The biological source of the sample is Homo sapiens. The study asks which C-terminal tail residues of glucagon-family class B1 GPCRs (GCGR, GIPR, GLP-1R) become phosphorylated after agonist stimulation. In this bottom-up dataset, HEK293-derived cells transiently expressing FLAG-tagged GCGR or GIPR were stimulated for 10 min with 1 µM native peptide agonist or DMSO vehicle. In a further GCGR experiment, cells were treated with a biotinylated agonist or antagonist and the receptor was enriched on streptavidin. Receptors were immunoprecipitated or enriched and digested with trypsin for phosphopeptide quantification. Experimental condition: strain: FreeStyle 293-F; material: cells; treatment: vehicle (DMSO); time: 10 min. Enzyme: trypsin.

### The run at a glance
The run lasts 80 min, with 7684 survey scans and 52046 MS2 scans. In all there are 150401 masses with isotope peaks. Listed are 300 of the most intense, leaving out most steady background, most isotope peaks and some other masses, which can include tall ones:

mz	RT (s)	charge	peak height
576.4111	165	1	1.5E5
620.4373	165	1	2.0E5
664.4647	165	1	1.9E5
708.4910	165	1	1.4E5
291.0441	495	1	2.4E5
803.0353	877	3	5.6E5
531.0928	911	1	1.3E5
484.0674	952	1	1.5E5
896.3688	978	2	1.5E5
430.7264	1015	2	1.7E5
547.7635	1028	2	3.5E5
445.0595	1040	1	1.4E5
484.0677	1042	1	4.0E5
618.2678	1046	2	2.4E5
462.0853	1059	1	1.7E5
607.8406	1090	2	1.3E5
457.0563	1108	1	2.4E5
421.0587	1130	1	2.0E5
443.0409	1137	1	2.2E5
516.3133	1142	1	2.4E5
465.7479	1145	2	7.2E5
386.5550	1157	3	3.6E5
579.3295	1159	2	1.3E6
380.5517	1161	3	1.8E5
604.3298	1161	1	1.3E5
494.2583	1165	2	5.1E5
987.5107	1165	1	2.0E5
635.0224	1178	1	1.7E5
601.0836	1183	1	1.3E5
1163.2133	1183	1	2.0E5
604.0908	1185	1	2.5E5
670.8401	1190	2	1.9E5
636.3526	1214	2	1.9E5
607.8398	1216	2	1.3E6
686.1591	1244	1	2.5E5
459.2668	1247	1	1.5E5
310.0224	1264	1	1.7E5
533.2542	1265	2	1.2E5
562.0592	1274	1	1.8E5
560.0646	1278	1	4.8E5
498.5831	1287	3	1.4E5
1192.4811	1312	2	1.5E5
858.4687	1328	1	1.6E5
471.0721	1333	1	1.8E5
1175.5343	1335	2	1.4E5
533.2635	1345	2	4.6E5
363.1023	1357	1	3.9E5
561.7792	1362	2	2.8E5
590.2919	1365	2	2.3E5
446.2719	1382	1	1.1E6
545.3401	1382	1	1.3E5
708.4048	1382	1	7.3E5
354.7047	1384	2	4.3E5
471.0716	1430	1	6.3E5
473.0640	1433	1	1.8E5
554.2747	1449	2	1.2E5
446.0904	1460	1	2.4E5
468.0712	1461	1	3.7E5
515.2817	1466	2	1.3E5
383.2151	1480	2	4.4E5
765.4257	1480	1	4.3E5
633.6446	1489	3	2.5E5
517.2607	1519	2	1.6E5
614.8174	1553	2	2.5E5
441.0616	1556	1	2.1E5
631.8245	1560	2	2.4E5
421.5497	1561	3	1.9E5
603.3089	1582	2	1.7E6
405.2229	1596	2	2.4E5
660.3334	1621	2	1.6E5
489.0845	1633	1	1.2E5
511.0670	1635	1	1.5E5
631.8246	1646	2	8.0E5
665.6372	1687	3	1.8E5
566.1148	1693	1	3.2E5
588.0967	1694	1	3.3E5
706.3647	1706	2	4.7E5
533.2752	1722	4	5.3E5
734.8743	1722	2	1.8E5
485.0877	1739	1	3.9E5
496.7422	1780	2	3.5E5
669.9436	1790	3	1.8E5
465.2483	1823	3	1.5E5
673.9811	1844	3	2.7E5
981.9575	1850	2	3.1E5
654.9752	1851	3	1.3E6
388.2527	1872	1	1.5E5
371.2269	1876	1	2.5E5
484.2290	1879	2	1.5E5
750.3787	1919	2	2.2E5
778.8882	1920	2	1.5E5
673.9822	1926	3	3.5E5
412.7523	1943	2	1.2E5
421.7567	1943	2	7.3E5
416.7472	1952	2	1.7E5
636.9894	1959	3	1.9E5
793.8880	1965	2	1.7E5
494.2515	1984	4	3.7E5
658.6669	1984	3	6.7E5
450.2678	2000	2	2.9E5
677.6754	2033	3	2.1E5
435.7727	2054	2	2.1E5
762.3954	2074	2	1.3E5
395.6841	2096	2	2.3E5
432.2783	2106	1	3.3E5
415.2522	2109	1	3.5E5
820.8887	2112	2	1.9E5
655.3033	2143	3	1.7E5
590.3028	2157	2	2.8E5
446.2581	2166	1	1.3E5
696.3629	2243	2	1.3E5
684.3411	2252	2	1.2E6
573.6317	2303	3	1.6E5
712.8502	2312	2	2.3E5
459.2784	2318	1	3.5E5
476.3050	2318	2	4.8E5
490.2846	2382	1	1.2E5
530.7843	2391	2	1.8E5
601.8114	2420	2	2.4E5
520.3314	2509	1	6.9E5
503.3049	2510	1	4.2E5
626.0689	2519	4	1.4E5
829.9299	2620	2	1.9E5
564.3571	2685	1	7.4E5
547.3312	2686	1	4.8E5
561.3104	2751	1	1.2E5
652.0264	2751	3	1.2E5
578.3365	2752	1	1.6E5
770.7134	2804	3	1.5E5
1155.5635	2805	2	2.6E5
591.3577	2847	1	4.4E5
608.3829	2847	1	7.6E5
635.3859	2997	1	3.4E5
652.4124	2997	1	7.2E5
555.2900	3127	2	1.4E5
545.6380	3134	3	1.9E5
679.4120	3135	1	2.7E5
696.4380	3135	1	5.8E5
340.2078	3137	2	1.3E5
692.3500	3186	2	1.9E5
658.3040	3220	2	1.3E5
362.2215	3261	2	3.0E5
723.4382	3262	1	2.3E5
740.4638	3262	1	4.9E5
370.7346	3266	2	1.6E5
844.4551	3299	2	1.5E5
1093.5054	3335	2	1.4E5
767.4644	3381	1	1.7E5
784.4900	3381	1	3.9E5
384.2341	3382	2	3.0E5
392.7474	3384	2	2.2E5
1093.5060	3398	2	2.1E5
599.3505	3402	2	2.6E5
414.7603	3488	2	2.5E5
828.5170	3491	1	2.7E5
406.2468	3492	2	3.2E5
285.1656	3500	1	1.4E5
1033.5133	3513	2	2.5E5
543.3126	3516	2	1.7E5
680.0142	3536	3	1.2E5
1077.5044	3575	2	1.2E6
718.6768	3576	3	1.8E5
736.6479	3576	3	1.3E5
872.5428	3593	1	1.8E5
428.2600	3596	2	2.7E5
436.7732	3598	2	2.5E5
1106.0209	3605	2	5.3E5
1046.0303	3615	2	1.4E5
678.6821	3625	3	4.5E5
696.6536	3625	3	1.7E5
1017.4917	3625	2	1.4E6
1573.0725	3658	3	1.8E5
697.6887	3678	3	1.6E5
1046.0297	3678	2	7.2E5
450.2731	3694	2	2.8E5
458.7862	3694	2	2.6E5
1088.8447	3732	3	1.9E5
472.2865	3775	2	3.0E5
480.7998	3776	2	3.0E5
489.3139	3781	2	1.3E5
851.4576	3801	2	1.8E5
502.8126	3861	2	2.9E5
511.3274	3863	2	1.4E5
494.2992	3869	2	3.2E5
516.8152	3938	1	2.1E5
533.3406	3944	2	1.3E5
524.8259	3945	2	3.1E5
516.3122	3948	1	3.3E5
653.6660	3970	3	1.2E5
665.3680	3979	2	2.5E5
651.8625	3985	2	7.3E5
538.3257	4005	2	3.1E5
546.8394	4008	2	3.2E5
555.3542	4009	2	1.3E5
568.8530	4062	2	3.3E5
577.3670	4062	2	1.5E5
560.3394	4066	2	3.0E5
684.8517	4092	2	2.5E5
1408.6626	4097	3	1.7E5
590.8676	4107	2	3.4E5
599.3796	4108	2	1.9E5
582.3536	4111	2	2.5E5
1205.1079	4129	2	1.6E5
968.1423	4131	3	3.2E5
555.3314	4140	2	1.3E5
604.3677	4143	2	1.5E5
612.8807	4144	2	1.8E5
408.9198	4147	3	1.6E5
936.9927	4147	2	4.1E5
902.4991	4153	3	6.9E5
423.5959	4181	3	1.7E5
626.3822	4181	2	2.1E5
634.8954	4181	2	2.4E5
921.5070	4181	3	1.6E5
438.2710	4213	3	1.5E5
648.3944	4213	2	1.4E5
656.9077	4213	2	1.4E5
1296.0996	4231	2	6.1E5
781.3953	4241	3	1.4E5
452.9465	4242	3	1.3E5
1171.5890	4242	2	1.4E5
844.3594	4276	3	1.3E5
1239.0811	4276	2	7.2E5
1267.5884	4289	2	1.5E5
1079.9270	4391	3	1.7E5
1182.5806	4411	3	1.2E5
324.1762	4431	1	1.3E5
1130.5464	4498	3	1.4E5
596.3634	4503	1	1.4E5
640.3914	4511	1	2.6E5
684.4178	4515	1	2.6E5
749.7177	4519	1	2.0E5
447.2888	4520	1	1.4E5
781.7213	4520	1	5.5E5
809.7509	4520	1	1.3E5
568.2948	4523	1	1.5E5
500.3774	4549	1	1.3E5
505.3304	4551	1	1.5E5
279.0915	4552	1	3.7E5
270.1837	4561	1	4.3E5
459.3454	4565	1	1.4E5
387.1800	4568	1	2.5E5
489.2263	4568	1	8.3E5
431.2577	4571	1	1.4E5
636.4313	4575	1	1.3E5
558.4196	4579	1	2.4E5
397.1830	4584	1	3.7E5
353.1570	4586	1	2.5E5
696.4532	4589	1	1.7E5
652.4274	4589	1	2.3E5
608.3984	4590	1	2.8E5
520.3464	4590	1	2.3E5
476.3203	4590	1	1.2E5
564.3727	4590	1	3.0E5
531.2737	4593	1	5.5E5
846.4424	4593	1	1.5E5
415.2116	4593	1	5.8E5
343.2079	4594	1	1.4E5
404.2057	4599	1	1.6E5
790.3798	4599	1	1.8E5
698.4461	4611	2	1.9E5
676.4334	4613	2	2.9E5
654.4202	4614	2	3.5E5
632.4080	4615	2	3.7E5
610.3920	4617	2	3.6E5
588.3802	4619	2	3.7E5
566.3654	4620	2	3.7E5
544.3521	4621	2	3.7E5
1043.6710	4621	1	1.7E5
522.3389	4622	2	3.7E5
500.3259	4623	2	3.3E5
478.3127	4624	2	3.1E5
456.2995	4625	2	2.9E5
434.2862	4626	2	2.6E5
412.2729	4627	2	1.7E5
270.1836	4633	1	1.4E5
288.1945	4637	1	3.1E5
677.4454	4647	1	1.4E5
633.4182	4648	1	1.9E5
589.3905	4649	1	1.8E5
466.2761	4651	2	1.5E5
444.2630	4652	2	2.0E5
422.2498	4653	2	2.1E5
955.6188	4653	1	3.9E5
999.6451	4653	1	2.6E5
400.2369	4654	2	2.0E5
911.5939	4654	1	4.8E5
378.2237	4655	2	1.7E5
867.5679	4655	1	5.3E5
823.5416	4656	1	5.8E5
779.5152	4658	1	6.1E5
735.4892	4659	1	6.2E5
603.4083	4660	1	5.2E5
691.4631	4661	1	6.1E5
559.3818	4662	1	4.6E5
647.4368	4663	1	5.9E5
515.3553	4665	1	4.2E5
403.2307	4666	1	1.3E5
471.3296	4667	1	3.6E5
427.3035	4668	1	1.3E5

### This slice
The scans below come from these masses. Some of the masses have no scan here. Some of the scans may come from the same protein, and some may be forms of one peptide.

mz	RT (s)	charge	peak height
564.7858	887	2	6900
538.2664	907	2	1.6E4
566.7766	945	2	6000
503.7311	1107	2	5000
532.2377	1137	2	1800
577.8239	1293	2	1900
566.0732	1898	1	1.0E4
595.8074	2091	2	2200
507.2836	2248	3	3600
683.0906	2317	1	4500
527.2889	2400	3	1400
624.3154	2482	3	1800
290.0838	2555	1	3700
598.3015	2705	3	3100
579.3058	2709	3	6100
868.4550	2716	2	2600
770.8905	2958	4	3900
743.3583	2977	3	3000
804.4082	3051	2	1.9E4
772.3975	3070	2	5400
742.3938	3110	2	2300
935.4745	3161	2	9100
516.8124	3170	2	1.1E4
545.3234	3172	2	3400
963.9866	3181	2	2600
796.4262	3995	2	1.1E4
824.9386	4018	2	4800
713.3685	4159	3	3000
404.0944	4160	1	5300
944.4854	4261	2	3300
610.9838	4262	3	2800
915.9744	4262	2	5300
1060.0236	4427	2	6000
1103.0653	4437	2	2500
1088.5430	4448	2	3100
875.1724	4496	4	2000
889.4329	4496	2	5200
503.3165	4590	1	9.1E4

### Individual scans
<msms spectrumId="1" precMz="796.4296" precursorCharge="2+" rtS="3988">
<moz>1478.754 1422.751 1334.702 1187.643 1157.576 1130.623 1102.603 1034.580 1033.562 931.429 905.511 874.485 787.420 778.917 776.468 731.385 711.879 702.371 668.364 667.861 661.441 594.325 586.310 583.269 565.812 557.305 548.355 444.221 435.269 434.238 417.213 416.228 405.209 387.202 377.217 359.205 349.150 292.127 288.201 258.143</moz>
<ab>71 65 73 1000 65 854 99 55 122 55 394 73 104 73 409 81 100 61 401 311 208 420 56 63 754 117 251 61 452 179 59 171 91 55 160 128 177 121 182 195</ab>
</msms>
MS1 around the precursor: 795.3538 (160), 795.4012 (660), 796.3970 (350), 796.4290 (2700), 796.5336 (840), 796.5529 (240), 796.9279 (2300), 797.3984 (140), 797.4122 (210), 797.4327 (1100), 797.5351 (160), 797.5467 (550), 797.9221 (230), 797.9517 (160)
Fragment assignments: 258.14 (b3), 288.20 (y2), 292.13 (internal-GSF), 349.15 (internal-GSFG), 377.22 (a4), 387.20 (b4-H2O), 405.21 (b4), 435.27 (y3), 444.22 (b5-H2O), 548.36 (y4), 557.31 (y9-NH3++), 565.81 (y9++), 583.27 (internal-PQEDL), 594.33 (y10++), 661.44 (y5), 667.86 (y11++), 668.36 (y11++ 13C), 702.37 (y12-H2O++), 731.39 (y13-NH3++), 776.47 (y6), 787.42 (parent-H2O++), 905.51 (y7), 931.43 (b9), 1033.56 (y8), 1130.62 (y9), 1157.58 (b11), 1187.64 (y10), 1334.70 (y11), 1478.75 (y13)
Proposed peptide: IGSFGPQEDLLFLR
Confidence: 99%

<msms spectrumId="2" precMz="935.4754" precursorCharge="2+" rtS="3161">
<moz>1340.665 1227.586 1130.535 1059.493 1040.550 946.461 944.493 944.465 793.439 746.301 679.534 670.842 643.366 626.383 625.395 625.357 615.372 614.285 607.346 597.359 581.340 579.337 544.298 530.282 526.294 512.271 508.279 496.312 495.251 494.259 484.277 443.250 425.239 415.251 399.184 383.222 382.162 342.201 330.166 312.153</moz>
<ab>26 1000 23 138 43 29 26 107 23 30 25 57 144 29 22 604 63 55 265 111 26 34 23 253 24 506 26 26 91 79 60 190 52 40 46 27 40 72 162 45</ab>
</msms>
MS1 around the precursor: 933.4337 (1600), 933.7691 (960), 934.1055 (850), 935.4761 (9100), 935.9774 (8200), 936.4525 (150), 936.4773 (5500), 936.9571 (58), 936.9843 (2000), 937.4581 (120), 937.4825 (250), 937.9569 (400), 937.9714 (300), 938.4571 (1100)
Fragment assignments: 312.15 (b3-H2O), 330.17 (b3), 342.20 (internal-VEL), 425.24 (b4-H2O), 443.25 (b4), 512.27 (b5-H2O), 530.28 (b5), 615.37 (a6), 625.36 (b6-H2O), 643.37 (b6), 670.84 (y13++), 793.44 (b8-H2O), 944.47 (y9), 1059.49 (y10), 1130.54 (y11), 1227.59 (y12), 1340.67 (y13)
Proposed peptide: TVELSIPADPANLDSEAK
Confidence: 90%

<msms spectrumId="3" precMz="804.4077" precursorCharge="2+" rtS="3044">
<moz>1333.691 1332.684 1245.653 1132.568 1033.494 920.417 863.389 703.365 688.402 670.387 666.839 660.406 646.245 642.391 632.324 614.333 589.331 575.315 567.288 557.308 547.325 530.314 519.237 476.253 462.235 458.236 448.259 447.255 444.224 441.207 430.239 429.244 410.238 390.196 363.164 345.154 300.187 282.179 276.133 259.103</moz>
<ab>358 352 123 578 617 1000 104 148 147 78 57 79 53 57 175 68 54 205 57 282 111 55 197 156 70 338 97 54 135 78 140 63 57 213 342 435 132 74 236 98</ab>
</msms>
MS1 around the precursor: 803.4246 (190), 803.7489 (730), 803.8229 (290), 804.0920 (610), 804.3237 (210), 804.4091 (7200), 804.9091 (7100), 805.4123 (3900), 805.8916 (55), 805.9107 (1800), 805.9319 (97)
Fragment assignments: 259.10 (b2-NH3), 276.13 (b2), 345.15 (b3-H2O), 363.16 (b3), 390.20 (y3), 458.24 (b4-H2O), 476.25 (b4), 519.24 (y4), 547.33 (a5), 557.31 (b5-H2O), 575.32 (b5), 614.33 (y11-H2O++), 632.32 (y5), 660.41 (a6), 666.84 (y12++), 670.39 (b6-H2O), 688.40 (b6), 703.37 (y6), 863.39 (y7), 920.42 (y8), 1033.49 (y9), 1132.57 (y10), 1245.65 (y11), 1332.68 (y12), 1333.69 (y12 13C)
Proposed peptide: FQSIVIGC[Carbamidomethyl]ALEDQK
Confidence: 99%

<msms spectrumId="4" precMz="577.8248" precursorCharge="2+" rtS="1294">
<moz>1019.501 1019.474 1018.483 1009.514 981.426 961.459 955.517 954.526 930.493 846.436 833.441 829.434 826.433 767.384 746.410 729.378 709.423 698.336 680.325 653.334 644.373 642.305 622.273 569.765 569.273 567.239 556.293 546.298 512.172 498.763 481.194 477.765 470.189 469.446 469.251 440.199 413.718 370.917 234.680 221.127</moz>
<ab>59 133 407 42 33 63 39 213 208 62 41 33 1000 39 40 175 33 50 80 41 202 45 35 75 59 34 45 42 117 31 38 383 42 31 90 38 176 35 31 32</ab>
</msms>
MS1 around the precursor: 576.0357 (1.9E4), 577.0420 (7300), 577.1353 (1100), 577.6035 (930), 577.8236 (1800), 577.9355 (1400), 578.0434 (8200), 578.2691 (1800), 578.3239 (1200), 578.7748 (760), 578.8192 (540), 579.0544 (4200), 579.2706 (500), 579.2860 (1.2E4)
Fragment assignments: 413.72 (y7++), 469.25 (y8-NH3++), 470.19 (internal-PEDQ), 477.77 (y8++), 567.24 (internal-PPEDQ), 680.33 (internal-PPEDQL), 729.38 (y6), 767.38 (b7), 826.43 (y7), 954.53 (y8)
Proposed peptide: TVKPPEDQLK
Confidence: 90%

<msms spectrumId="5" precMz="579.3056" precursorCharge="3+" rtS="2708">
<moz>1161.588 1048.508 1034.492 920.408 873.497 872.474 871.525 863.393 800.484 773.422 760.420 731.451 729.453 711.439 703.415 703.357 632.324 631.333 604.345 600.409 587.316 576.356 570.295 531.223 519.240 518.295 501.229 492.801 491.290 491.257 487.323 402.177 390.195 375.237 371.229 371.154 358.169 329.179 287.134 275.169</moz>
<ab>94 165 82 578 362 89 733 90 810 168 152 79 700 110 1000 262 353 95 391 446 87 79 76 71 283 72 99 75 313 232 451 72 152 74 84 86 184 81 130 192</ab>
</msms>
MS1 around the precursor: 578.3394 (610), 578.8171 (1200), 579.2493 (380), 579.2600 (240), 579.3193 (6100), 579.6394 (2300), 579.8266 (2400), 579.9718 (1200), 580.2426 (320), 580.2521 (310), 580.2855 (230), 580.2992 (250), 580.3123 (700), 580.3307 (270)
Compared with scan 3, the neutral mass is about 128.09 Da heavier. The peaks in common include scan 3's y3, y4, y5, y6, y7 and y8. Moved by the same mass: that scan's b3 to 491.26 (b4 here), b4 to 604.35 (b5 here), b5 to 703.42 (b6 here).
Fragment assignments: 275.17 (y2), 329.18 (internal-QSI), 390.20 (y3), 402.18 (internal-IGC[Carbamidomethyl]A), 491.26 (b4), 501.23 (y4-H2O), 519.24 (y4), 587.32 (b5-NH3), 604.35 (b5), 632.32 (y5), 703.36 (y6), 703.42 (b6), 863.39 (y7), 920.41 (y8)
Proposed peptide: KFQSIVIGC[Carbamidomethyl]ALEDQK
Confidence: 99%

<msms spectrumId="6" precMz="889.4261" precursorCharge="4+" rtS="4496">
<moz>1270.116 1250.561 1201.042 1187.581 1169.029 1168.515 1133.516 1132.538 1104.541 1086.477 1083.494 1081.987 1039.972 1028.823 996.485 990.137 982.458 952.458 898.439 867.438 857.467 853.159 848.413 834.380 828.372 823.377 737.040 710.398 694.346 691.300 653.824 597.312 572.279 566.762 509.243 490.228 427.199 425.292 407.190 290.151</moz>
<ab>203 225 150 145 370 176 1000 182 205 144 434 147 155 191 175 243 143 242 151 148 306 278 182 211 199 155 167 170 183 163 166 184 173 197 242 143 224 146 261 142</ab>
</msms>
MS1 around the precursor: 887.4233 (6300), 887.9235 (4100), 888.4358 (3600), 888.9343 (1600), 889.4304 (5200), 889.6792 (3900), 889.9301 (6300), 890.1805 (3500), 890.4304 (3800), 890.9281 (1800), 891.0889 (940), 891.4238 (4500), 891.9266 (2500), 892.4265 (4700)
Fragment assignments: 290.15 (y2), 427.20 (y3), 509.24 (y8++), 566.76 (y9++), 572.28 (b5), 597.31 (y5), 653.82 (b11++), 710.40 (y6), 857.47 (y7), 898.44 (b15++), 982.46 (b16-H2O++), 1132.54 (y9), 1270.12 (y20-H2O++)
Proposed peptide: FPNNVEPVTNH[Carbamidomethyl]FITQWLNDVDC[Carbamidomethyl]FLGLHDR
Confidence: 20%
Lower-ranked matches: [Carbamidomethyl]-FPNNVEPVTNHFITQWLNDVDC[Carbamidomethyl]FLGLHDR (prob. 10%); other (prob. 70%)
These differ only in where the modification sits.

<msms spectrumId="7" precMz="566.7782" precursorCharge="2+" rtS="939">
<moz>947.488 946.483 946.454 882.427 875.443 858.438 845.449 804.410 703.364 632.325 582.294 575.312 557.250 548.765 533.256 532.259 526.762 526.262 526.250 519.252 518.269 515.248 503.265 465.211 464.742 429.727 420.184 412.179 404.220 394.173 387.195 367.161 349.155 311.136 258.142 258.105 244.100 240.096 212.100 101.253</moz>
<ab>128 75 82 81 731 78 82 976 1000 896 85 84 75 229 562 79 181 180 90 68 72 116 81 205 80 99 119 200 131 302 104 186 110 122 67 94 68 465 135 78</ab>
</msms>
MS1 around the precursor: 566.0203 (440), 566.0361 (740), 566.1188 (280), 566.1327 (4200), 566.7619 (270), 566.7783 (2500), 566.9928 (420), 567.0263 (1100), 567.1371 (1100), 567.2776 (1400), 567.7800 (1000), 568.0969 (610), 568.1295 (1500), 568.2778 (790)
Fragment assignments: 240.10 (b2-H2O), 258.11 (b2), 258.14 (y2-H2O), 311.14 (b3-H2O), 412.18 (b4-H2O), 464.74 (y9-H2O++), 515.25 (y4-H2O), 533.26 (y4), 582.29 (b6-H2O), 632.33 (y5), 703.36 (y6), 804.41 (y7), 875.44 (y8), 946.48 (y9)
Proposed peptide: [Carbamidomethyl]-EAATAVEQEK
Confidence: 60%
Lower-ranked matches: E[Carbamidomethyl]AATAVEQEK (prob. 30%); other (prob. 10%)
These differ only in where the modification sits.

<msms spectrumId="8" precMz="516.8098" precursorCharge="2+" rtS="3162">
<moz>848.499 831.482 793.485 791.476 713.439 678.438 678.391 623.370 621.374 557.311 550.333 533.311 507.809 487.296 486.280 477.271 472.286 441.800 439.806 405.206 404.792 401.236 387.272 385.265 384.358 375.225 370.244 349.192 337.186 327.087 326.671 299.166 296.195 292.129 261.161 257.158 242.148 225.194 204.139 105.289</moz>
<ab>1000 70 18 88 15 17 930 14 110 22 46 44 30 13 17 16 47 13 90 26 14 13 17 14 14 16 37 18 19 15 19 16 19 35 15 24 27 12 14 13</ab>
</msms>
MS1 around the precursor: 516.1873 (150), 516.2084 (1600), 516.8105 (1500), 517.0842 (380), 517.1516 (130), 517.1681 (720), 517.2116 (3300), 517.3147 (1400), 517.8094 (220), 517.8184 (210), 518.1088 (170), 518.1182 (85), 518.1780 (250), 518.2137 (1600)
Fragment assignments: 242.15 (b3), 257.16 (y2-NH3), 292.13 (internal-GAY), 370.24 (y3-NH3), 387.27 (y3), 507.81 (parent-H2O++), 533.31 (y4-NH3), 550.33 (y4), 621.37 (y5), 678.39 (y6), 791.48 (y7), 848.50 (y8)
Proposed peptide: AIGIGAYLVR
Confidence: 99%

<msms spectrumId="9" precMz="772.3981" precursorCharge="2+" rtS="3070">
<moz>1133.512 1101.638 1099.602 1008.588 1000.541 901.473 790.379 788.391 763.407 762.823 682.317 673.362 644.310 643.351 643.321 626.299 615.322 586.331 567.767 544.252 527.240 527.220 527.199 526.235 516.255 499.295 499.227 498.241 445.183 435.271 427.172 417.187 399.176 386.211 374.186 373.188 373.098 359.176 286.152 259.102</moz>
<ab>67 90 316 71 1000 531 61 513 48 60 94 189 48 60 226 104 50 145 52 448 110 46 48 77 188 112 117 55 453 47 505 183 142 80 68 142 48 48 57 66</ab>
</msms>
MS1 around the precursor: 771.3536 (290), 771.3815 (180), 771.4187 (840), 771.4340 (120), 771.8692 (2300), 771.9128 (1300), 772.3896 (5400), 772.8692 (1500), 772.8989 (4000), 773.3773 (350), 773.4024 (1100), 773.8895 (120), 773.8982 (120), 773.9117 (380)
Fragment assignments: 259.10 (b3), 373.19 (internal-SWV), 386.21 (y3), 417.19 (a4), 427.17 (b4-H2O), 445.18 (b4), 499.30 (y4), 516.26 (a5), 526.24 (b5-H2O), 544.25 (b5), 586.33 (y5), 615.32 (a6), 643.32 (b6), 643.35 (y11++), 673.36 (y6), 788.39 (y7), 901.47 (y8), 1000.54 (y9), 1099.60 (y10)
Proposed peptide: [Carbamidomethyl]-GGSWVVIDSSINPR
Confidence: 70%
Lower-ranked matches: other (prob. 30%)

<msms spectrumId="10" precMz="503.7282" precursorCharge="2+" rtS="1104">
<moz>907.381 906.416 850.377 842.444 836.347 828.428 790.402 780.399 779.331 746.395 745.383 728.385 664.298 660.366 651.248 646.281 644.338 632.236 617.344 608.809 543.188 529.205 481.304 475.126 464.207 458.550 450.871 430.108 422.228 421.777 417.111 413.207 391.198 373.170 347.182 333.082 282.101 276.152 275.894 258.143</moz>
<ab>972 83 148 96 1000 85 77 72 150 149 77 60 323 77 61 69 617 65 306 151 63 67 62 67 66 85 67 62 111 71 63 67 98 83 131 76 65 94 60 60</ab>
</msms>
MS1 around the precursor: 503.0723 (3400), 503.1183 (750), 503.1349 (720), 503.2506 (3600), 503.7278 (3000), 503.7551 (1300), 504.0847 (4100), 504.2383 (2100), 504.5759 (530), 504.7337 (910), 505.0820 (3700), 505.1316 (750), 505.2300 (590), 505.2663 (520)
Fragment assignments: 258.14 (y2-H2O), 276.15 (y2), 373.17 (y3-H2O), 646.28 (y5-H2O), 664.30 (y5), 779.33 (y6), 836.35 (y7), 907.38 (y8)
Proposed peptide: VAGDC[Carbamidomethyl]LDEK
Confidence: 99%

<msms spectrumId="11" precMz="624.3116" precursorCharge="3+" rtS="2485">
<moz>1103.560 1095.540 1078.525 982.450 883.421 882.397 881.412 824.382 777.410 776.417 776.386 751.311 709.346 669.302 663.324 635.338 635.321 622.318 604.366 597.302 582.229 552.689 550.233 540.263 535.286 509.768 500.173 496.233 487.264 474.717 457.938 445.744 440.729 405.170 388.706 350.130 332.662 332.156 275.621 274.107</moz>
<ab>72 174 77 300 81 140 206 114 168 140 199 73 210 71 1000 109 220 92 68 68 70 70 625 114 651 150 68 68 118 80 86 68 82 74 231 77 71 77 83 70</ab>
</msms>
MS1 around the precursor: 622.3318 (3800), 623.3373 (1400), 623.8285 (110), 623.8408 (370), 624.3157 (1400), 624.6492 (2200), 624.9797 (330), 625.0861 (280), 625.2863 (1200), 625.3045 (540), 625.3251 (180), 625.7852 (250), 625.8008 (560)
Fragment assignments: 275.62 (b6++), 388.71 (b8++), 487.26 (b10-NH3++), 535.29 (y5), 550.23 (b6), 622.32 (y6), 663.32 (b7), 709.35 (y7), 776.42 (b8), 824.38 (y8), 881.41 (y9), 982.45 (y10), 1078.53 (y11-NH3), 1095.54 (y11)
Proposed peptide: HGSGPNIILTGDSSPGFSK
Confidence: 99%

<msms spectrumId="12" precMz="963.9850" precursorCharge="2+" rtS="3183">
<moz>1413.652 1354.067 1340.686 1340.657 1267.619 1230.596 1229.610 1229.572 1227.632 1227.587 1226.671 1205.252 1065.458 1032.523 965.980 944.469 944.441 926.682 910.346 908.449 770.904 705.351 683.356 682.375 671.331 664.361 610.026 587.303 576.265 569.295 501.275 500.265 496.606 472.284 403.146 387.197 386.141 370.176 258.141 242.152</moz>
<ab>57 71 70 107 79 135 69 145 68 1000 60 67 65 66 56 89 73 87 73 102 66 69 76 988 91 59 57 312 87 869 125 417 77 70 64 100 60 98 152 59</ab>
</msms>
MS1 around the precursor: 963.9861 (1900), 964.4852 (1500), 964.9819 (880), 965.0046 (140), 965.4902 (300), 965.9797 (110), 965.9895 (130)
Fragment assignments: 258.14 (b2), 403.15 (internal-DSEA), 500.27 (b4), 569.30 (b5-H2O), 587.30 (b5), 682.38 (b6-H2O), 705.35 (y14-H2O++), 770.90 (y15++), 944.47 (y9), 1227.59 (y12), 1340.66 (y13)
Proposed peptide: [Carbamidomethyl]-TVELSIPADPANLDSEAK
Confidence: 40%
Lower-ranked matches: other (prob. 60%)

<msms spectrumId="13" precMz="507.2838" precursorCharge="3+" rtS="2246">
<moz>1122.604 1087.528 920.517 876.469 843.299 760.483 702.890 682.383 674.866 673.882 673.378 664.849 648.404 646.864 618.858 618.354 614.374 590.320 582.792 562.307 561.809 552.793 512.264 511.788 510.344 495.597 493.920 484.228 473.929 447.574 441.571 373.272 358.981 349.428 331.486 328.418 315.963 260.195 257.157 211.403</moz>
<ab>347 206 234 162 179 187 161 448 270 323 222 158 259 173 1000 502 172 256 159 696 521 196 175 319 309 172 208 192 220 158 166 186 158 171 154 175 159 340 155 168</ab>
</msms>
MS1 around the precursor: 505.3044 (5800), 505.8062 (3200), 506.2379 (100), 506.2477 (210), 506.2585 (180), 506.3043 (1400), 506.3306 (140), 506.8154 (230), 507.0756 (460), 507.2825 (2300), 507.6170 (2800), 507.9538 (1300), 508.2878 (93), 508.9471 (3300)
Fragment assignments: no assignments
Proposed peptide: not identified

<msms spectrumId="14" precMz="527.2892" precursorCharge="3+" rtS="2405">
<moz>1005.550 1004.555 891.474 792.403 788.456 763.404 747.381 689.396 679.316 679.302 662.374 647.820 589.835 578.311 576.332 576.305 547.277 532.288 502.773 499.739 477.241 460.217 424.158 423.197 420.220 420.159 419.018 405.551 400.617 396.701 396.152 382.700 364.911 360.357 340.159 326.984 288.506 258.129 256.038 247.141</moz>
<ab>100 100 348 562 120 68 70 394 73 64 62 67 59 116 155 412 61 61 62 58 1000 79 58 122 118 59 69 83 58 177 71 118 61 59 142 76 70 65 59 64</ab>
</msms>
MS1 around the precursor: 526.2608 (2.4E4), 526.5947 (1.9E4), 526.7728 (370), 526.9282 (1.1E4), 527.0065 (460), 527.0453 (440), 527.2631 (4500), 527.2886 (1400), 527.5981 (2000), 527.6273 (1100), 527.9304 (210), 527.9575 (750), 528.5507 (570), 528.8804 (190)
Fragment assignments: no assignments
Proposed peptide: not identified

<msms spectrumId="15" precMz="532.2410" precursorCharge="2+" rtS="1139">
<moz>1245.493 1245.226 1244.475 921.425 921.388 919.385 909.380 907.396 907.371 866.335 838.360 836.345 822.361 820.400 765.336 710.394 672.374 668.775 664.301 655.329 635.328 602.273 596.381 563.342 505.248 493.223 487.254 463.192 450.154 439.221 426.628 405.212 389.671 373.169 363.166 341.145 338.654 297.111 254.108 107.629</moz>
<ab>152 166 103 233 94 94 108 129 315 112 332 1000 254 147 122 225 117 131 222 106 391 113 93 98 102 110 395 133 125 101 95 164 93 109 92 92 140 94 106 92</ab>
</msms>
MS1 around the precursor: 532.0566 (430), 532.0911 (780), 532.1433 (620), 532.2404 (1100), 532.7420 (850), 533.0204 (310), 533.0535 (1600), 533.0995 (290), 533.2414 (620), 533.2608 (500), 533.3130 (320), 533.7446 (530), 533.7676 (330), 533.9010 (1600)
Fragment assignments: 373.17 (y3-H2O), 664.30 (y5), 836.35 (y7), 907.37 (y8)
Proposed peptide: [Carbamidomethyl]-VAGDC[Carbamidomethyl]LDEK
Confidence: 40%
Lower-ranked matches: other (prob. 60%)

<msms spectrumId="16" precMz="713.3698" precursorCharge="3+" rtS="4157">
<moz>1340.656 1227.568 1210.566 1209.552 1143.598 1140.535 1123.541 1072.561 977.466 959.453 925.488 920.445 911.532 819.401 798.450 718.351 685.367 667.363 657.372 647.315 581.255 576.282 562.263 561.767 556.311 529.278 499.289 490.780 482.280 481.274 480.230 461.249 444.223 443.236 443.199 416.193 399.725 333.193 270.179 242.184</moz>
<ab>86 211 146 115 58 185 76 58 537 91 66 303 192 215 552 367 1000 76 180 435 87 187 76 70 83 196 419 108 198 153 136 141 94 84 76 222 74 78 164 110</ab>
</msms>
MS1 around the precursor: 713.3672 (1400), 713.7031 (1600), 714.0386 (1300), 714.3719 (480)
Fragment assignments: no assignments
Proposed peptide: no reliable match

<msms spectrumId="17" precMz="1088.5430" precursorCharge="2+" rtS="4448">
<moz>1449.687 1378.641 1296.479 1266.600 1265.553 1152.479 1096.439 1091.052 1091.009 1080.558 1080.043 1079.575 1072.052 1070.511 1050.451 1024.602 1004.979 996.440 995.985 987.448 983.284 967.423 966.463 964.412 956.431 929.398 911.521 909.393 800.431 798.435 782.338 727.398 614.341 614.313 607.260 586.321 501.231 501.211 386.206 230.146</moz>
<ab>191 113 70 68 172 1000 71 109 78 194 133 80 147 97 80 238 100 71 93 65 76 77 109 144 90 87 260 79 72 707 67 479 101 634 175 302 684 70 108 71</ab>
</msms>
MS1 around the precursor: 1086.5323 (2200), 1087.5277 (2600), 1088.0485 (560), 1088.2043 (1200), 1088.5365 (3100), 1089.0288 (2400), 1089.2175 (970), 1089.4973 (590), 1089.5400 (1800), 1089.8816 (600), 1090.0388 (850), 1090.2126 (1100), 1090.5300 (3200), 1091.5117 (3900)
Fragment assignments: 230.15 (a2), 386.21 (b3), 501.23 (b4), 586.32 (a5), 607.26 (y5), 614.31 (b5), 727.40 (b6), 798.44 (b7), 911.52 (b8), 964.41 (y8), 1024.60 (b9), 1080.04 (parent-NH3++), 1152.48 (y10), 1265.55 (y11), 1378.64 (y12), 1449.69 (y13)
Proposed peptide: [Carbamidomethyl]-SLQDIIAILGMDELSEEDK
Confidence: 75%
Lower-ranked matches: other (prob. 25%)

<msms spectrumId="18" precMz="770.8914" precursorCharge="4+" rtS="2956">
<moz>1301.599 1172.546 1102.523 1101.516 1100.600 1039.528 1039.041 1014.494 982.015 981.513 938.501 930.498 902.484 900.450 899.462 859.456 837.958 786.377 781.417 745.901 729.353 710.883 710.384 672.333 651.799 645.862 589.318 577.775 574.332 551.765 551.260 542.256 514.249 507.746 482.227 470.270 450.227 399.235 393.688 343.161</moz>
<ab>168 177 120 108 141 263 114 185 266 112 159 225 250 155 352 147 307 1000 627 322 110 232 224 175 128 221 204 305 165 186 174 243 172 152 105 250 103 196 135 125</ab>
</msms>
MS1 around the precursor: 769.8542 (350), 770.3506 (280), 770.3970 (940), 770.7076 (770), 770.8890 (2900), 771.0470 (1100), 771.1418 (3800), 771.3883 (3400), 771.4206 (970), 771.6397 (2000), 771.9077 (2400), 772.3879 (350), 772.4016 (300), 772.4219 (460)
Fragment assignments: no assignments
Proposed peptide: unknown

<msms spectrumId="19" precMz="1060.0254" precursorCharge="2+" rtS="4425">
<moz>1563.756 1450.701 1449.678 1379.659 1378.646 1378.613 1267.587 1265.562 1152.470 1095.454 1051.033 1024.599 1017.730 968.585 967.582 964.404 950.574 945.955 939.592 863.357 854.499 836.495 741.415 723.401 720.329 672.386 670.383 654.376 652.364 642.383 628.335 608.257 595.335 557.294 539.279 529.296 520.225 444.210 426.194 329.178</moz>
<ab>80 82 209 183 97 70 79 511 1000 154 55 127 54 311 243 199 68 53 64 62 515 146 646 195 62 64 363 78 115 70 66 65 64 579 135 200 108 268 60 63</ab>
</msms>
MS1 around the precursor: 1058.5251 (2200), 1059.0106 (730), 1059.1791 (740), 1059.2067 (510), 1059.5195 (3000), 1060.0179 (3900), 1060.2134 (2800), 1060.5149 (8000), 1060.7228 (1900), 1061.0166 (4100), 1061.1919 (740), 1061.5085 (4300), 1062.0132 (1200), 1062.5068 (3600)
Fragment assignments: 329.18 (b3), 426.19 (b4-H2O), 444.21 (b4), 520.23 (y4), 529.30 (a5), 539.28 (b5-H2O), 557.29 (b5), 642.38 (a6), 652.36 (b6-H2O), 670.38 (b6), 723.40 (b7-H2O), 741.42 (b7), 836.50 (b8-H2O), 854.50 (b8), 939.59 (a9), 964.40 (y8), 967.58 (b9), 1024.60 (b10), 1051.03 (parent-H2O++), 1095.45 (y9), 1152.47 (y10), 1265.56 (y11), 1378.65 (y12), 1449.68 (y13)
Proposed peptide: SLQDIIAILGMDELSEEDK
Confidence: 99%

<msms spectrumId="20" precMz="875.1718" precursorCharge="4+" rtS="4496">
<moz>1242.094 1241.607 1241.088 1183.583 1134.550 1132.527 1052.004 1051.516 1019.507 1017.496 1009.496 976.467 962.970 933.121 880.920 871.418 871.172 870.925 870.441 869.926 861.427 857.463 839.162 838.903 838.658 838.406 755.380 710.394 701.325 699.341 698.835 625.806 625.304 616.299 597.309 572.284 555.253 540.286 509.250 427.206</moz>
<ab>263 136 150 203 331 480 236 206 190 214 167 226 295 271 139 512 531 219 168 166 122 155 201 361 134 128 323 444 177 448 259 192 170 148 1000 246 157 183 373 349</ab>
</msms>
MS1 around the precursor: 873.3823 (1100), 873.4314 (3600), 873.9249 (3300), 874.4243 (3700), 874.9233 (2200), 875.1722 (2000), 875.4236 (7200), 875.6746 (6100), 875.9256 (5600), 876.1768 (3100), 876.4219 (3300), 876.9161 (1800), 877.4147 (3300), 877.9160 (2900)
Fragment assignments: 427.21 (y3), 509.25 (y8++), 540.29 (y4), 555.25 (b5-NH3), 572.28 (b5), 597.31 (y5), 616.30 (y10++), 625.30 (b11++), 625.81 (b11++ 13C), 698.84 (b12++), 701.33 (b6), 710.39 (y6), 755.38 (b13++), 838.41 (y28++++), 838.66 (y28++++ 13C), 838.90 (y28++++ 13C2), 857.46 (y7), 861.43 (b15-NH3++), 869.93 (b15++), 870.93 (parent-NH3++++), 871.17 (parent-NH3++++ 13C), 871.42 (y14-H2O++), 933.12 (y23+++), 962.97 (b16++), 1017.50 (y8), 1019.51 (b17++), 1051.52 (y17++), 1132.53 (y9), 1183.58 (b20++), 1241.09 (b21++), 1242.09 (y20-NH3++)
Proposed peptide: FPNNVEPVTNHFITQWLNDVDC[Carbamidomethyl]FLGLHDR
Confidence: 98%

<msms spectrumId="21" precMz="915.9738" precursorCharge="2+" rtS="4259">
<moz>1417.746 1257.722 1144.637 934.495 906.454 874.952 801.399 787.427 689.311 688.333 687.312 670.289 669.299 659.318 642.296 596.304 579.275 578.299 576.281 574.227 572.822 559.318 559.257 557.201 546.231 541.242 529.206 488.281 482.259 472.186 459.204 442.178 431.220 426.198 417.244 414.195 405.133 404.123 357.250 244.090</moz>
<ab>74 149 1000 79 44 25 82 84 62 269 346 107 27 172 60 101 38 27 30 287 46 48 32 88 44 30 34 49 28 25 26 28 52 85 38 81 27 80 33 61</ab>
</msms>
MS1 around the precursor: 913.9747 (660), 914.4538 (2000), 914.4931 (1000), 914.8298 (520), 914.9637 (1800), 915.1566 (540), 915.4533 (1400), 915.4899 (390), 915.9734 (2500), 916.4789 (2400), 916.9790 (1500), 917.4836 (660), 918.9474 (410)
Fragment assignments: 244.09 (internal-DQ), 404.12 (internal-DQC[Carbamidomethyl]), 414.20 (b4), 417.24 (y3), 488.28 (y4), 546.23 (a5), 557.20 (b5-NH3), 559.32 (y5), 572.82 (y10++), 574.23 (b5), 659.32 (a6), 669.30 (b6-H2O), 670.29 (b6-NH3), 687.31 (b6), 787.43 (y7), 934.50 (y8), 1144.64 (y10), 1257.72 (y11), 1417.75 (y12)
Proposed peptide: GIDQC[Carbamidomethyl]IPLFVEAALER
Confidence: 99%

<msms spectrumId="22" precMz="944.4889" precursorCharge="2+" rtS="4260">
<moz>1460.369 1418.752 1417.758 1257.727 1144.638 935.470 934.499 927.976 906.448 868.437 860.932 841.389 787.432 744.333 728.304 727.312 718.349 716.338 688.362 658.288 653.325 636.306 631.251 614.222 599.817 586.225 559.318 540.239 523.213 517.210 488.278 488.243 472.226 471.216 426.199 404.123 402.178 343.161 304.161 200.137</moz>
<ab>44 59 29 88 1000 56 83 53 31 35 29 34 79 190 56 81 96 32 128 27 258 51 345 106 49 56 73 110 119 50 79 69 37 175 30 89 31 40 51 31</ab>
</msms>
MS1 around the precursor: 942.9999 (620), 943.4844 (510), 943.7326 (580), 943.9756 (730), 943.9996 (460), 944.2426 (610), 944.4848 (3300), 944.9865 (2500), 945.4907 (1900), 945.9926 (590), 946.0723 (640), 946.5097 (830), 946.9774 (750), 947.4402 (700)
Compared with scan 21, this peptide measures about 57.03 Da heavier. Recurring here: that scan's y4, y5, y7, y8, y10, y11 and y12. Shifted by that mass: that scan's b4 to 471.22, b5 to 631.25, b6 to 744.33.
Fragment assignments: 200.14 (a2), 304.16 (y2), 343.16 (b3), 402.18 (internal-QC[Carbamidomethyl]I), 404.12 (internal-DQC[Carbamidomethyl]), 471.22 (b4), 488.28 (y4), 517.21 (internal-IDQC[Carbamidomethyl]), 559.32 (y5), 614.22 (b5-NH3), 631.25 (b5), 688.36 (y6), 716.34 (a6), 727.31 (b6-NH3), 744.33 (b6), 787.43 (y7), 841.39 (b7), 934.50 (y8), 935.47 (parent-H2O++), 1144.64 (y10), 1257.73 (y11), 1417.76 (y12)
Proposed peptide: [Carbamidomethyl]-GIDQC[Carbamidomethyl]IPLFVEAALER
Confidence: 70%
Lower-ranked matches: other (prob. 30%)

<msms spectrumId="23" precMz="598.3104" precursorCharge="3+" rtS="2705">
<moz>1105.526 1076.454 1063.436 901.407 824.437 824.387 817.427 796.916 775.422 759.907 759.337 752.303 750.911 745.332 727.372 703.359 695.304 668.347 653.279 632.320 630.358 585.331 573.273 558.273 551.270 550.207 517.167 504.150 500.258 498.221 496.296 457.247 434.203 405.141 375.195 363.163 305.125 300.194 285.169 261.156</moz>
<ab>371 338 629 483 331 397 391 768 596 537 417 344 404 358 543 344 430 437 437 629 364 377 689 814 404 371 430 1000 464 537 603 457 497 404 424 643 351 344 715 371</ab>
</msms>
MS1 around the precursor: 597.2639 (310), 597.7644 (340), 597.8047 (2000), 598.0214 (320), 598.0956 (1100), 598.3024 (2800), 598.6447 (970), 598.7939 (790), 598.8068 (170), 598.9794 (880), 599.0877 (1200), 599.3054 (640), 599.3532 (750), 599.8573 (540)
Fragment assignments: 363.16 (b3), 817.43 (y6), 1105.53 (y9)
Proposed peptide: FQSIVIGC[Carbamidomethyl]ALED[Carbamidomethyl]QKK
Confidence: 15%
Lower-ranked matches: FQSIVIGC[Carbamidomethyl]ALE[Carbamidomethyl]DQKK (prob. 15%); FQSIVIGC[Carbamidomethyl]ALEDQK[Carbamidomethyl]K (prob. 10%); other (prob. 60%)
These differ only in where the modification sits.

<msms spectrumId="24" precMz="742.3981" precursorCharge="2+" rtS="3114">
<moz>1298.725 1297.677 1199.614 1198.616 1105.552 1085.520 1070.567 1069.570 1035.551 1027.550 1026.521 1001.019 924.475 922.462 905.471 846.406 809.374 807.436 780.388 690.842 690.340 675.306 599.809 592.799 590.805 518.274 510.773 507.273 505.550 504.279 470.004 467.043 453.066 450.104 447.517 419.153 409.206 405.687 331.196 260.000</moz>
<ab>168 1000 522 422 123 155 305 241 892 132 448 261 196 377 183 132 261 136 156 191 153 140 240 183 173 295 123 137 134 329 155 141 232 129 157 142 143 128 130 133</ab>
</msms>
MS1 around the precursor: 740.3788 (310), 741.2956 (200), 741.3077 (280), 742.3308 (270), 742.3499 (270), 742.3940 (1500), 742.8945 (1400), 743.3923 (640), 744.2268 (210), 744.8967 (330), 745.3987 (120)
Fragment assignments: 518.27 (b10++), 590.81 (b11-H2O++), 599.81 (b11++), 809.37 (b8), 922.46 (b9), 1035.55 (b10), 1198.62 (b11), 1199.61 (b11 13C), 1297.68 (b12)
Proposed peptide: IDPHTGTSILYVPA
Confidence: 65%
Lower-ranked matches: other (prob. 35%)

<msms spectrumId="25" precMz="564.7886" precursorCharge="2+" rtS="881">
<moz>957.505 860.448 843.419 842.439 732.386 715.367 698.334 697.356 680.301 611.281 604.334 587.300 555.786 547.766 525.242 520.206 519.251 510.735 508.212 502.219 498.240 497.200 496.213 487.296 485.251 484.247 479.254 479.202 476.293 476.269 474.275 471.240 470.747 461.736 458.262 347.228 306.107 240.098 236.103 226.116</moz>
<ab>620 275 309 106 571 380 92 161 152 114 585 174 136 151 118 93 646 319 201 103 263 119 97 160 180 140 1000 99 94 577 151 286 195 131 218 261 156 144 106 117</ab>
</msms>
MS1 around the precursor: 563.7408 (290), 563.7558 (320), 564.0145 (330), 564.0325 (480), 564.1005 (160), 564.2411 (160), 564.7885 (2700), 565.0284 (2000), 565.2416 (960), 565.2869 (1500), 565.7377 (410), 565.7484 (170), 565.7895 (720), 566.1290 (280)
Fragment assignments: 347.23 (y3), 458.26 (y4-H2O), 470.75 (y8-NH3++), 476.27 (y4), 479.25 (y8++), 508.21 (b4-NH3), 525.24 (b4), 555.79 (parent-H2O++), 587.30 (y5-NH3), 604.33 (y5), 611.28 (internal-PQQQE), 715.37 (y6-NH3), 732.39 (y6), 842.44 (y7-H2O), 843.42 (y7-NH3), 860.45 (y7), 957.51 (y8)
Proposed peptide: [Carbamidomethyl]-NPQQQESLK
Confidence: 90%

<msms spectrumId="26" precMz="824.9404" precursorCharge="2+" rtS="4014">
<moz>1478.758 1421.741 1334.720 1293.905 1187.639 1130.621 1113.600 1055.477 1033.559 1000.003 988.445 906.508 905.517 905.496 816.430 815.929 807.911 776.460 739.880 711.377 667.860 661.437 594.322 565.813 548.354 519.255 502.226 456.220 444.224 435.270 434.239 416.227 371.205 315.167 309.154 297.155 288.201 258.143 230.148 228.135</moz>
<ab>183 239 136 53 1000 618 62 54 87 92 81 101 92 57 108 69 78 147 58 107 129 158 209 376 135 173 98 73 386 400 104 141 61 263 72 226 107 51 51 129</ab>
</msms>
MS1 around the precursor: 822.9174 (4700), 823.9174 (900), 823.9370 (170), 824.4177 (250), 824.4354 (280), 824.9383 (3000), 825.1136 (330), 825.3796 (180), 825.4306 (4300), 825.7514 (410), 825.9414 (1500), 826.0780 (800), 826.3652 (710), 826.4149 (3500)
Relative to scan 1, the neutral mass is about 57.02 Da heavier. The peaks in common include that scan's y8, y9, y9++, y10, y10++, y11, y11++ and y13. Moved by the same mass: that scan's b3 to 315.17, b9 to 988.45.
Fragment assignments: 228.14 (b2), 288.20 (y2), 297.16 (b3-H2O), 315.17 (b3), 435.27 (y3), 444.22 (b4-H2O), 519.26 (b5), 548.35 (y4), 565.81 (y9++), 594.32 (y10++), 661.44 (y5), 667.86 (y11++), 711.38 (y12++), 739.88 (y13++), 776.46 (y6), 815.93 (parent-H2O++), 816.43 (parent-NH3++), 905.52 (y7), 988.45 (b9), 1033.56 (y8), 1113.60 (y9-NH3), 1130.62 (y9), 1187.64 (y10), 1334.72 (y11), 1421.74 (y12), 1478.76 (y13)
Proposed peptide: [Carbamidomethyl]-IGSFGPQEDLLFLR
Confidence: 90%

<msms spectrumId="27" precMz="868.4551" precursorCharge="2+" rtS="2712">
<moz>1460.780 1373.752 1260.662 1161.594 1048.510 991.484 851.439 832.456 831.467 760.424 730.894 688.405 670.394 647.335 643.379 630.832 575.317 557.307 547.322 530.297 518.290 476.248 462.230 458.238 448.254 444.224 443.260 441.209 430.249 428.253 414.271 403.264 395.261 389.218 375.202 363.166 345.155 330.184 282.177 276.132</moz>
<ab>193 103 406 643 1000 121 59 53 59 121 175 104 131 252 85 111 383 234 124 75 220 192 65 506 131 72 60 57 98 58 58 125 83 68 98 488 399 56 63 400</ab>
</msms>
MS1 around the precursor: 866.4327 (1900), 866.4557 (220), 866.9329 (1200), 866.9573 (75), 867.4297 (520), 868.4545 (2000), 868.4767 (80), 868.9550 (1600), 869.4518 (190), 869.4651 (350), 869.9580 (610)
Relative to scan 3, this peptide measures about 128.09 Da heavier. The peaks in common include that scan's b2, b3, b4, b5 and b6. Shifted by that mass: scan 3's y3 to 518.29 (y4 here), y4 to 647.34 (y5 here), y5 to 760.42 (y6 here), y6 to 831.47 (y7 here), y7 to 991.48 (y8 here).
Fragment assignments: 276.13 (b2), 345.16 (b3-H2O), 363.17 (b3), 403.26 (y3), 428.25 (internal-QSIV), 448.25 (a4), 458.24 (b4-H2O), 476.25 (b4), 518.29 (y4), 547.32 (a5), 557.31 (b5-H2O), 575.32 (b5), 630.83 (y11++), 647.34 (y5), 670.39 (b6-H2O), 688.41 (b6), 730.89 (y13++), 760.42 (y6), 831.47 (y7), 991.48 (y8), 1048.51 (y9), 1161.59 (y10), 1260.66 (y11), 1373.75 (y12), 1460.78 (y13)
Proposed peptide: FQSIVIGC[Carbamidomethyl]ALEDQKK
Confidence: 99%

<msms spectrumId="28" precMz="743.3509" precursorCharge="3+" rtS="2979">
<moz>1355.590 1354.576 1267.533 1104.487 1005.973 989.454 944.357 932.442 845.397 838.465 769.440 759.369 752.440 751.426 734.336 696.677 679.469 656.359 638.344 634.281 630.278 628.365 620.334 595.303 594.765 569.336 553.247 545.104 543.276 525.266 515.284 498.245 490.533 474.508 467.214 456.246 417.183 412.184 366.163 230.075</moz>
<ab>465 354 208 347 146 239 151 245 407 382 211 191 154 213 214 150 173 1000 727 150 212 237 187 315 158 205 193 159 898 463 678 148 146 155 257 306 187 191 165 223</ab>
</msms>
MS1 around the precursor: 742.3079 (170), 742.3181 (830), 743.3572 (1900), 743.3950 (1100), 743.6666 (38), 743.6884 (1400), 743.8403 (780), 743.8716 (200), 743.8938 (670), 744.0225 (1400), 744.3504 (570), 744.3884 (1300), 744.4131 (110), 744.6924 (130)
Fragment assignments: 230.08 (internal-DGG), 366.16 (internal-YTT), 412.18 (b5-H2O), 467.21 (y7-NH3++), 498.25 (y3), 515.28 (a6), 525.27 (b6-H2O), 543.28 (b6), 628.37 (a7), 638.34 (b7-H2O), 656.36 (b7), 751.43 (b8-H2O), 769.44 (b8), 838.47 (b9-H2O), 845.40 (y6-H2O), 1005.97 (y18-NH3++), 1354.58 (y11-H2O), 1355.59 (y11-H2O 13C)
Proposed peptide: LSDGGLLLSYDGSSYTTYM[Carbamidomethyl]K
Confidence: 30%
Lower-ranked matches: LSDGGLLLSYD[Carbamidomethyl]GSSYTTYMK (prob. 5%); other (prob. 65%)
These differ only in where the modification sits.

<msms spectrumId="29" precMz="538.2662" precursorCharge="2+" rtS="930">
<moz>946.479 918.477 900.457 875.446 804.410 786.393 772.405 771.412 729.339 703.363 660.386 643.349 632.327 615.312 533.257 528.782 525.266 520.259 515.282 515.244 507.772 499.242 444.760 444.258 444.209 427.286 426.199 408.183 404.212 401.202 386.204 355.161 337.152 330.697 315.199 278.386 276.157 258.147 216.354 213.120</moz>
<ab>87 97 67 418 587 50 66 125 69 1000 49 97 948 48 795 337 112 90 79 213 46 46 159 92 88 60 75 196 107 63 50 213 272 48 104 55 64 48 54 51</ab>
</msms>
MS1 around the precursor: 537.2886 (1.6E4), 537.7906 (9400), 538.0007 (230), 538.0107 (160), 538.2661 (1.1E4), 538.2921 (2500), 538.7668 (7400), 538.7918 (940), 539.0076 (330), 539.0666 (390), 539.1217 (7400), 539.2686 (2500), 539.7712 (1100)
Fragment assignments: 258.15 (y2-H2O), 276.16 (y2), 355.16 (b4-H2O), 386.20 (y3-H2O), 401.20 (internal-TAVE), 404.21 (y3), 426.20 (b5-H2O), 444.21 (b5), 515.24 (y4-H2O), 525.27 (b6-H2O), 533.26 (y4), 632.33 (y5), 703.36 (y6), 786.39 (y7-H2O), 804.41 (y7), 875.45 (y8), 946.48 (y9)
Proposed peptide: EAATAVEQEK
Confidence: 99%

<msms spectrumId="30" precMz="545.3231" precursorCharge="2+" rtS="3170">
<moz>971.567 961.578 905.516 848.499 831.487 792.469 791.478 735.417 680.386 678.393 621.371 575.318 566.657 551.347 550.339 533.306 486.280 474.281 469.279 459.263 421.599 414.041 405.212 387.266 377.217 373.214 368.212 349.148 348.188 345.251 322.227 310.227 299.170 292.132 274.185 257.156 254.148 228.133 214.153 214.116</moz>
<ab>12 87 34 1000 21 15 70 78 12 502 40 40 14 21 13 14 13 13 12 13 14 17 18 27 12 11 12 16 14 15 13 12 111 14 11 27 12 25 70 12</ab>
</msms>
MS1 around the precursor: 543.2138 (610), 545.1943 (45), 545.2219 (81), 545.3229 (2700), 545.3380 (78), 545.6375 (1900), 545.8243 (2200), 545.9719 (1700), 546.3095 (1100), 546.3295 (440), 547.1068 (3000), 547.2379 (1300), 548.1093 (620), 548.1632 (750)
Against scan 8, this peptide measures about 57.03 Da heavier. Recurring here: that scan's y3, y4, y5, y6, y7 and y8. Shifted by that mass: scan 8's b3 to 299.17.
Fragment assignments: 214.15 (a2), 228.13 (internal-GIG), 257.16 (y2-NH3), 274.19 (y2), 299.17 (b3), 387.27 (y3), 405.21 (internal-IGAY), 469.28 (b5), 533.31 (y4-NH3), 550.34 (y4), 621.37 (y5), 678.39 (y6), 791.48 (y7), 831.49 (y8-NH3), 848.50 (y8), 961.58 (y9)
Proposed peptide: [Carbamidomethyl]-AIGIGAYLVR
Confidence: 90%

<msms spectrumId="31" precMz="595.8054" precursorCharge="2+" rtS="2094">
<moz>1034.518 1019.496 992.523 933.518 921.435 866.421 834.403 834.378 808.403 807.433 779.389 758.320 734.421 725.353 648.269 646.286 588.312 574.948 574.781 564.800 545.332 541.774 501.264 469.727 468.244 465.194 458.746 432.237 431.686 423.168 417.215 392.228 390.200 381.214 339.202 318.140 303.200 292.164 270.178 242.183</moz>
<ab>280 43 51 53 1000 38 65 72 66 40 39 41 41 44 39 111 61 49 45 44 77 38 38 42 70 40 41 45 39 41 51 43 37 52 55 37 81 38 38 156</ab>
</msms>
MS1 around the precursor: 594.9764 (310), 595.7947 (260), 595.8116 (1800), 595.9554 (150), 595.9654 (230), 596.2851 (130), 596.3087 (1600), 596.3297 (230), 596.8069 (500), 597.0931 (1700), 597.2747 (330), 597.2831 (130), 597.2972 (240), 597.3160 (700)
Fragment assignments: 242.18 (a2), 270.18 (b2), 303.20 (y3), 339.20 (b3-H2O), 432.24 (y4), 468.24 (b4-H2O), 545.33 (y5), 646.29 (b5), 834.40 (y7), 921.44 (y8), 1034.52 (y9)
Proposed peptide: [Carbamidomethyl]-VLSEC[Carbamidomethyl]IEGVK
Confidence: 90%

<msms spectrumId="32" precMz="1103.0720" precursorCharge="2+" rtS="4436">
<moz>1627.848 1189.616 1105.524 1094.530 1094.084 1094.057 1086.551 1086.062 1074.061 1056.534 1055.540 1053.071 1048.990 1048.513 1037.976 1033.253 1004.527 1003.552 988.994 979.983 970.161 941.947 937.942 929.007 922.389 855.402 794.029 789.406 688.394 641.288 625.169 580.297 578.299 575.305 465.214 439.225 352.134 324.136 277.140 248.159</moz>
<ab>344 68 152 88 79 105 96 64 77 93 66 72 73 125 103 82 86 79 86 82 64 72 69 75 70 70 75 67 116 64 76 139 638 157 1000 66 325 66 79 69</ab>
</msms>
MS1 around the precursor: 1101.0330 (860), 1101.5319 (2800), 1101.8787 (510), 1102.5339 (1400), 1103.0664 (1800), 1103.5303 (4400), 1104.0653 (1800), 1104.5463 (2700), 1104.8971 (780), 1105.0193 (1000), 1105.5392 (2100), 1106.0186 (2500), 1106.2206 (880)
Fragment assignments: 248.16 (y2), 324.14 (a2), 352.13 (b2), 439.23 (internal-PNQV), 465.21 (b3), 575.31 (y5), 578.30 (b4), 688.39 (y6), 789.41 (b6), 1003.55 (y9), 1094.06 (parent-H2O++), 1189.62 (y10), 1627.85 (y14)
Proposed peptide: [Carbamidomethyl]-YMLLPNQVWDSIIQQATK
Confidence: 75%
Lower-ranked matches: other (prob. 25%)

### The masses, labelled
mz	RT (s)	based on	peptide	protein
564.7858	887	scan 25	[Carbamidomethyl]-NPQQQESLK	BAG2
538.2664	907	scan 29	EAATAVEQEK	BAG2
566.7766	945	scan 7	[Carbamidomethyl]-EAATAVEQEK (site uncertain)	BAG2
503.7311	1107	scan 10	VAGDC[Carbamidomethyl]LDEK	LRRC59
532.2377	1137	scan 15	[Carbamidomethyl]-VAGDC[Carbamidomethyl]LDEK (only a guess)	LRRC59, if the peptide is right
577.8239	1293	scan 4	TVKPPEDQLK	HELZ
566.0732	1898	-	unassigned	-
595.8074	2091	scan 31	[Carbamidomethyl]-VLSEC[Carbamidomethyl]IEGVK	HELZ
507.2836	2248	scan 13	unassigned	-
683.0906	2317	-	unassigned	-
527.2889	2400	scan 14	unassigned	-
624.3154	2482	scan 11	HGSGPNIILTGDSSPGFSK	CRTC2
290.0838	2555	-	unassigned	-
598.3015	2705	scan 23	FQSIVIGC[Carbamidomethyl]ALED[Carbamidomethyl]QKK (only a guess)	BAG2, if the peptide is right
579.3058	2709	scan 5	KFQSIVIGC[Carbamidomethyl]ALEDQK	BAG2
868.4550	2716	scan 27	FQSIVIGC[Carbamidomethyl]ALEDQKK	BAG2
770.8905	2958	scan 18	unassigned	-
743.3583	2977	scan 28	LSDGGLLLSYDGSSYTTYM[Carbamidomethyl]K (only a guess)	ACACA, if the peptide is right
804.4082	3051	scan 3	FQSIVIGC[Carbamidomethyl]ALEDQK	BAG2
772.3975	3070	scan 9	[Carbamidomethyl]-GGSWVVIDSSINPR (uncertain)	ACACA, if the peptide is right
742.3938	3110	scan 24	IDPHTGTSILYVPA (uncertain)	HELZ, if the peptide is right
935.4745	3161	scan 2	TVELSIPADPANLDSEAK	ACACA
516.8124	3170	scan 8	AIGIGAYLVR	ACACA (or a close relative)
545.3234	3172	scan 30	[Carbamidomethyl]-AIGIGAYLVR	ACACA (or a close relative)
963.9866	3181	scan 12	[Carbamidomethyl]-TVELSIPADPANLDSEAK (only a guess)	ACACA, if the peptide is right
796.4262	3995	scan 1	IGSFGPQEDLLFLR	ACACA
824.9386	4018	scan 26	[Carbamidomethyl]-IGSFGPQEDLLFLR	ACACA
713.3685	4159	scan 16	unassigned	-
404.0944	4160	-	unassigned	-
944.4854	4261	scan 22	[Carbamidomethyl]-GIDQC[Carbamidomethyl]IPLFVEAALER (uncertain)	IPO7, if the peptide is right
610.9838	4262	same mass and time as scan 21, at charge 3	GIDQC[Carbamidomethyl]IPLFVEAALER	IPO7
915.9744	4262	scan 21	GIDQC[Carbamidomethyl]IPLFVEAALER	IPO7
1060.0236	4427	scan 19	SLQDIIAILGMDELSEEDK	ATP5F1B
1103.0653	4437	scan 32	[Carbamidomethyl]-YMLLPNQVWDSIIQQATK (uncertain)	XPO1, if the peptide is right
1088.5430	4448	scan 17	[Carbamidomethyl]-SLQDIIAILGMDELSEEDK (uncertain)	ATP5F1B, if the peptide is right
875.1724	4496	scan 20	FPNNVEPVTNHFITQWLNDVDC[Carbamidomethyl]FLGLHDR	IPO7
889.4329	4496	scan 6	FPNNVEPVTNH[Carbamidomethyl]FITQWLNDVDC[Carbamidomethyl]FLGLHDR (only a guess)	IPO7, if the peptide is right
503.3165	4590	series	likely a PEG-type polymer or detergent, in a series with steps of C2H4O	-

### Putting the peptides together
- Scans 1, 2, 8, 26 and 30: 3 peptides of Acetyl-CoA carboxylase 1 (ACACA, Q13085). These scans cover residues 1688-1701, 1824-1833 and 1992-2009 of its 2346 residues. 1 of the peptides could also come from a close relative. Scans 9, 12 and 28 may belong here too.
- Scans 3, 5, 7, 25, 27 and 29: 5 peptides of BAG family molecular chaperone regulator 2 (BAG2, O95816). These scans cover residues 44-53, 103-111 and 154-169 of its 211 residues. Scan 23 may belong here too.
- Scans 4 and 31: 2 peptides of Probable helicase with zinc finger domain (HELZ, P42694). These scans cover residues 252-261 and 1836-1845 of its 1942 residues. Scan 24 may belong here too.
- Scans 20 and 21: 2 peptides of Importin-7 (IPO7, O95373). These scans cover residues 753-768 and 806-834 of its 1038 residues. Scans 6 and 22 may belong here too.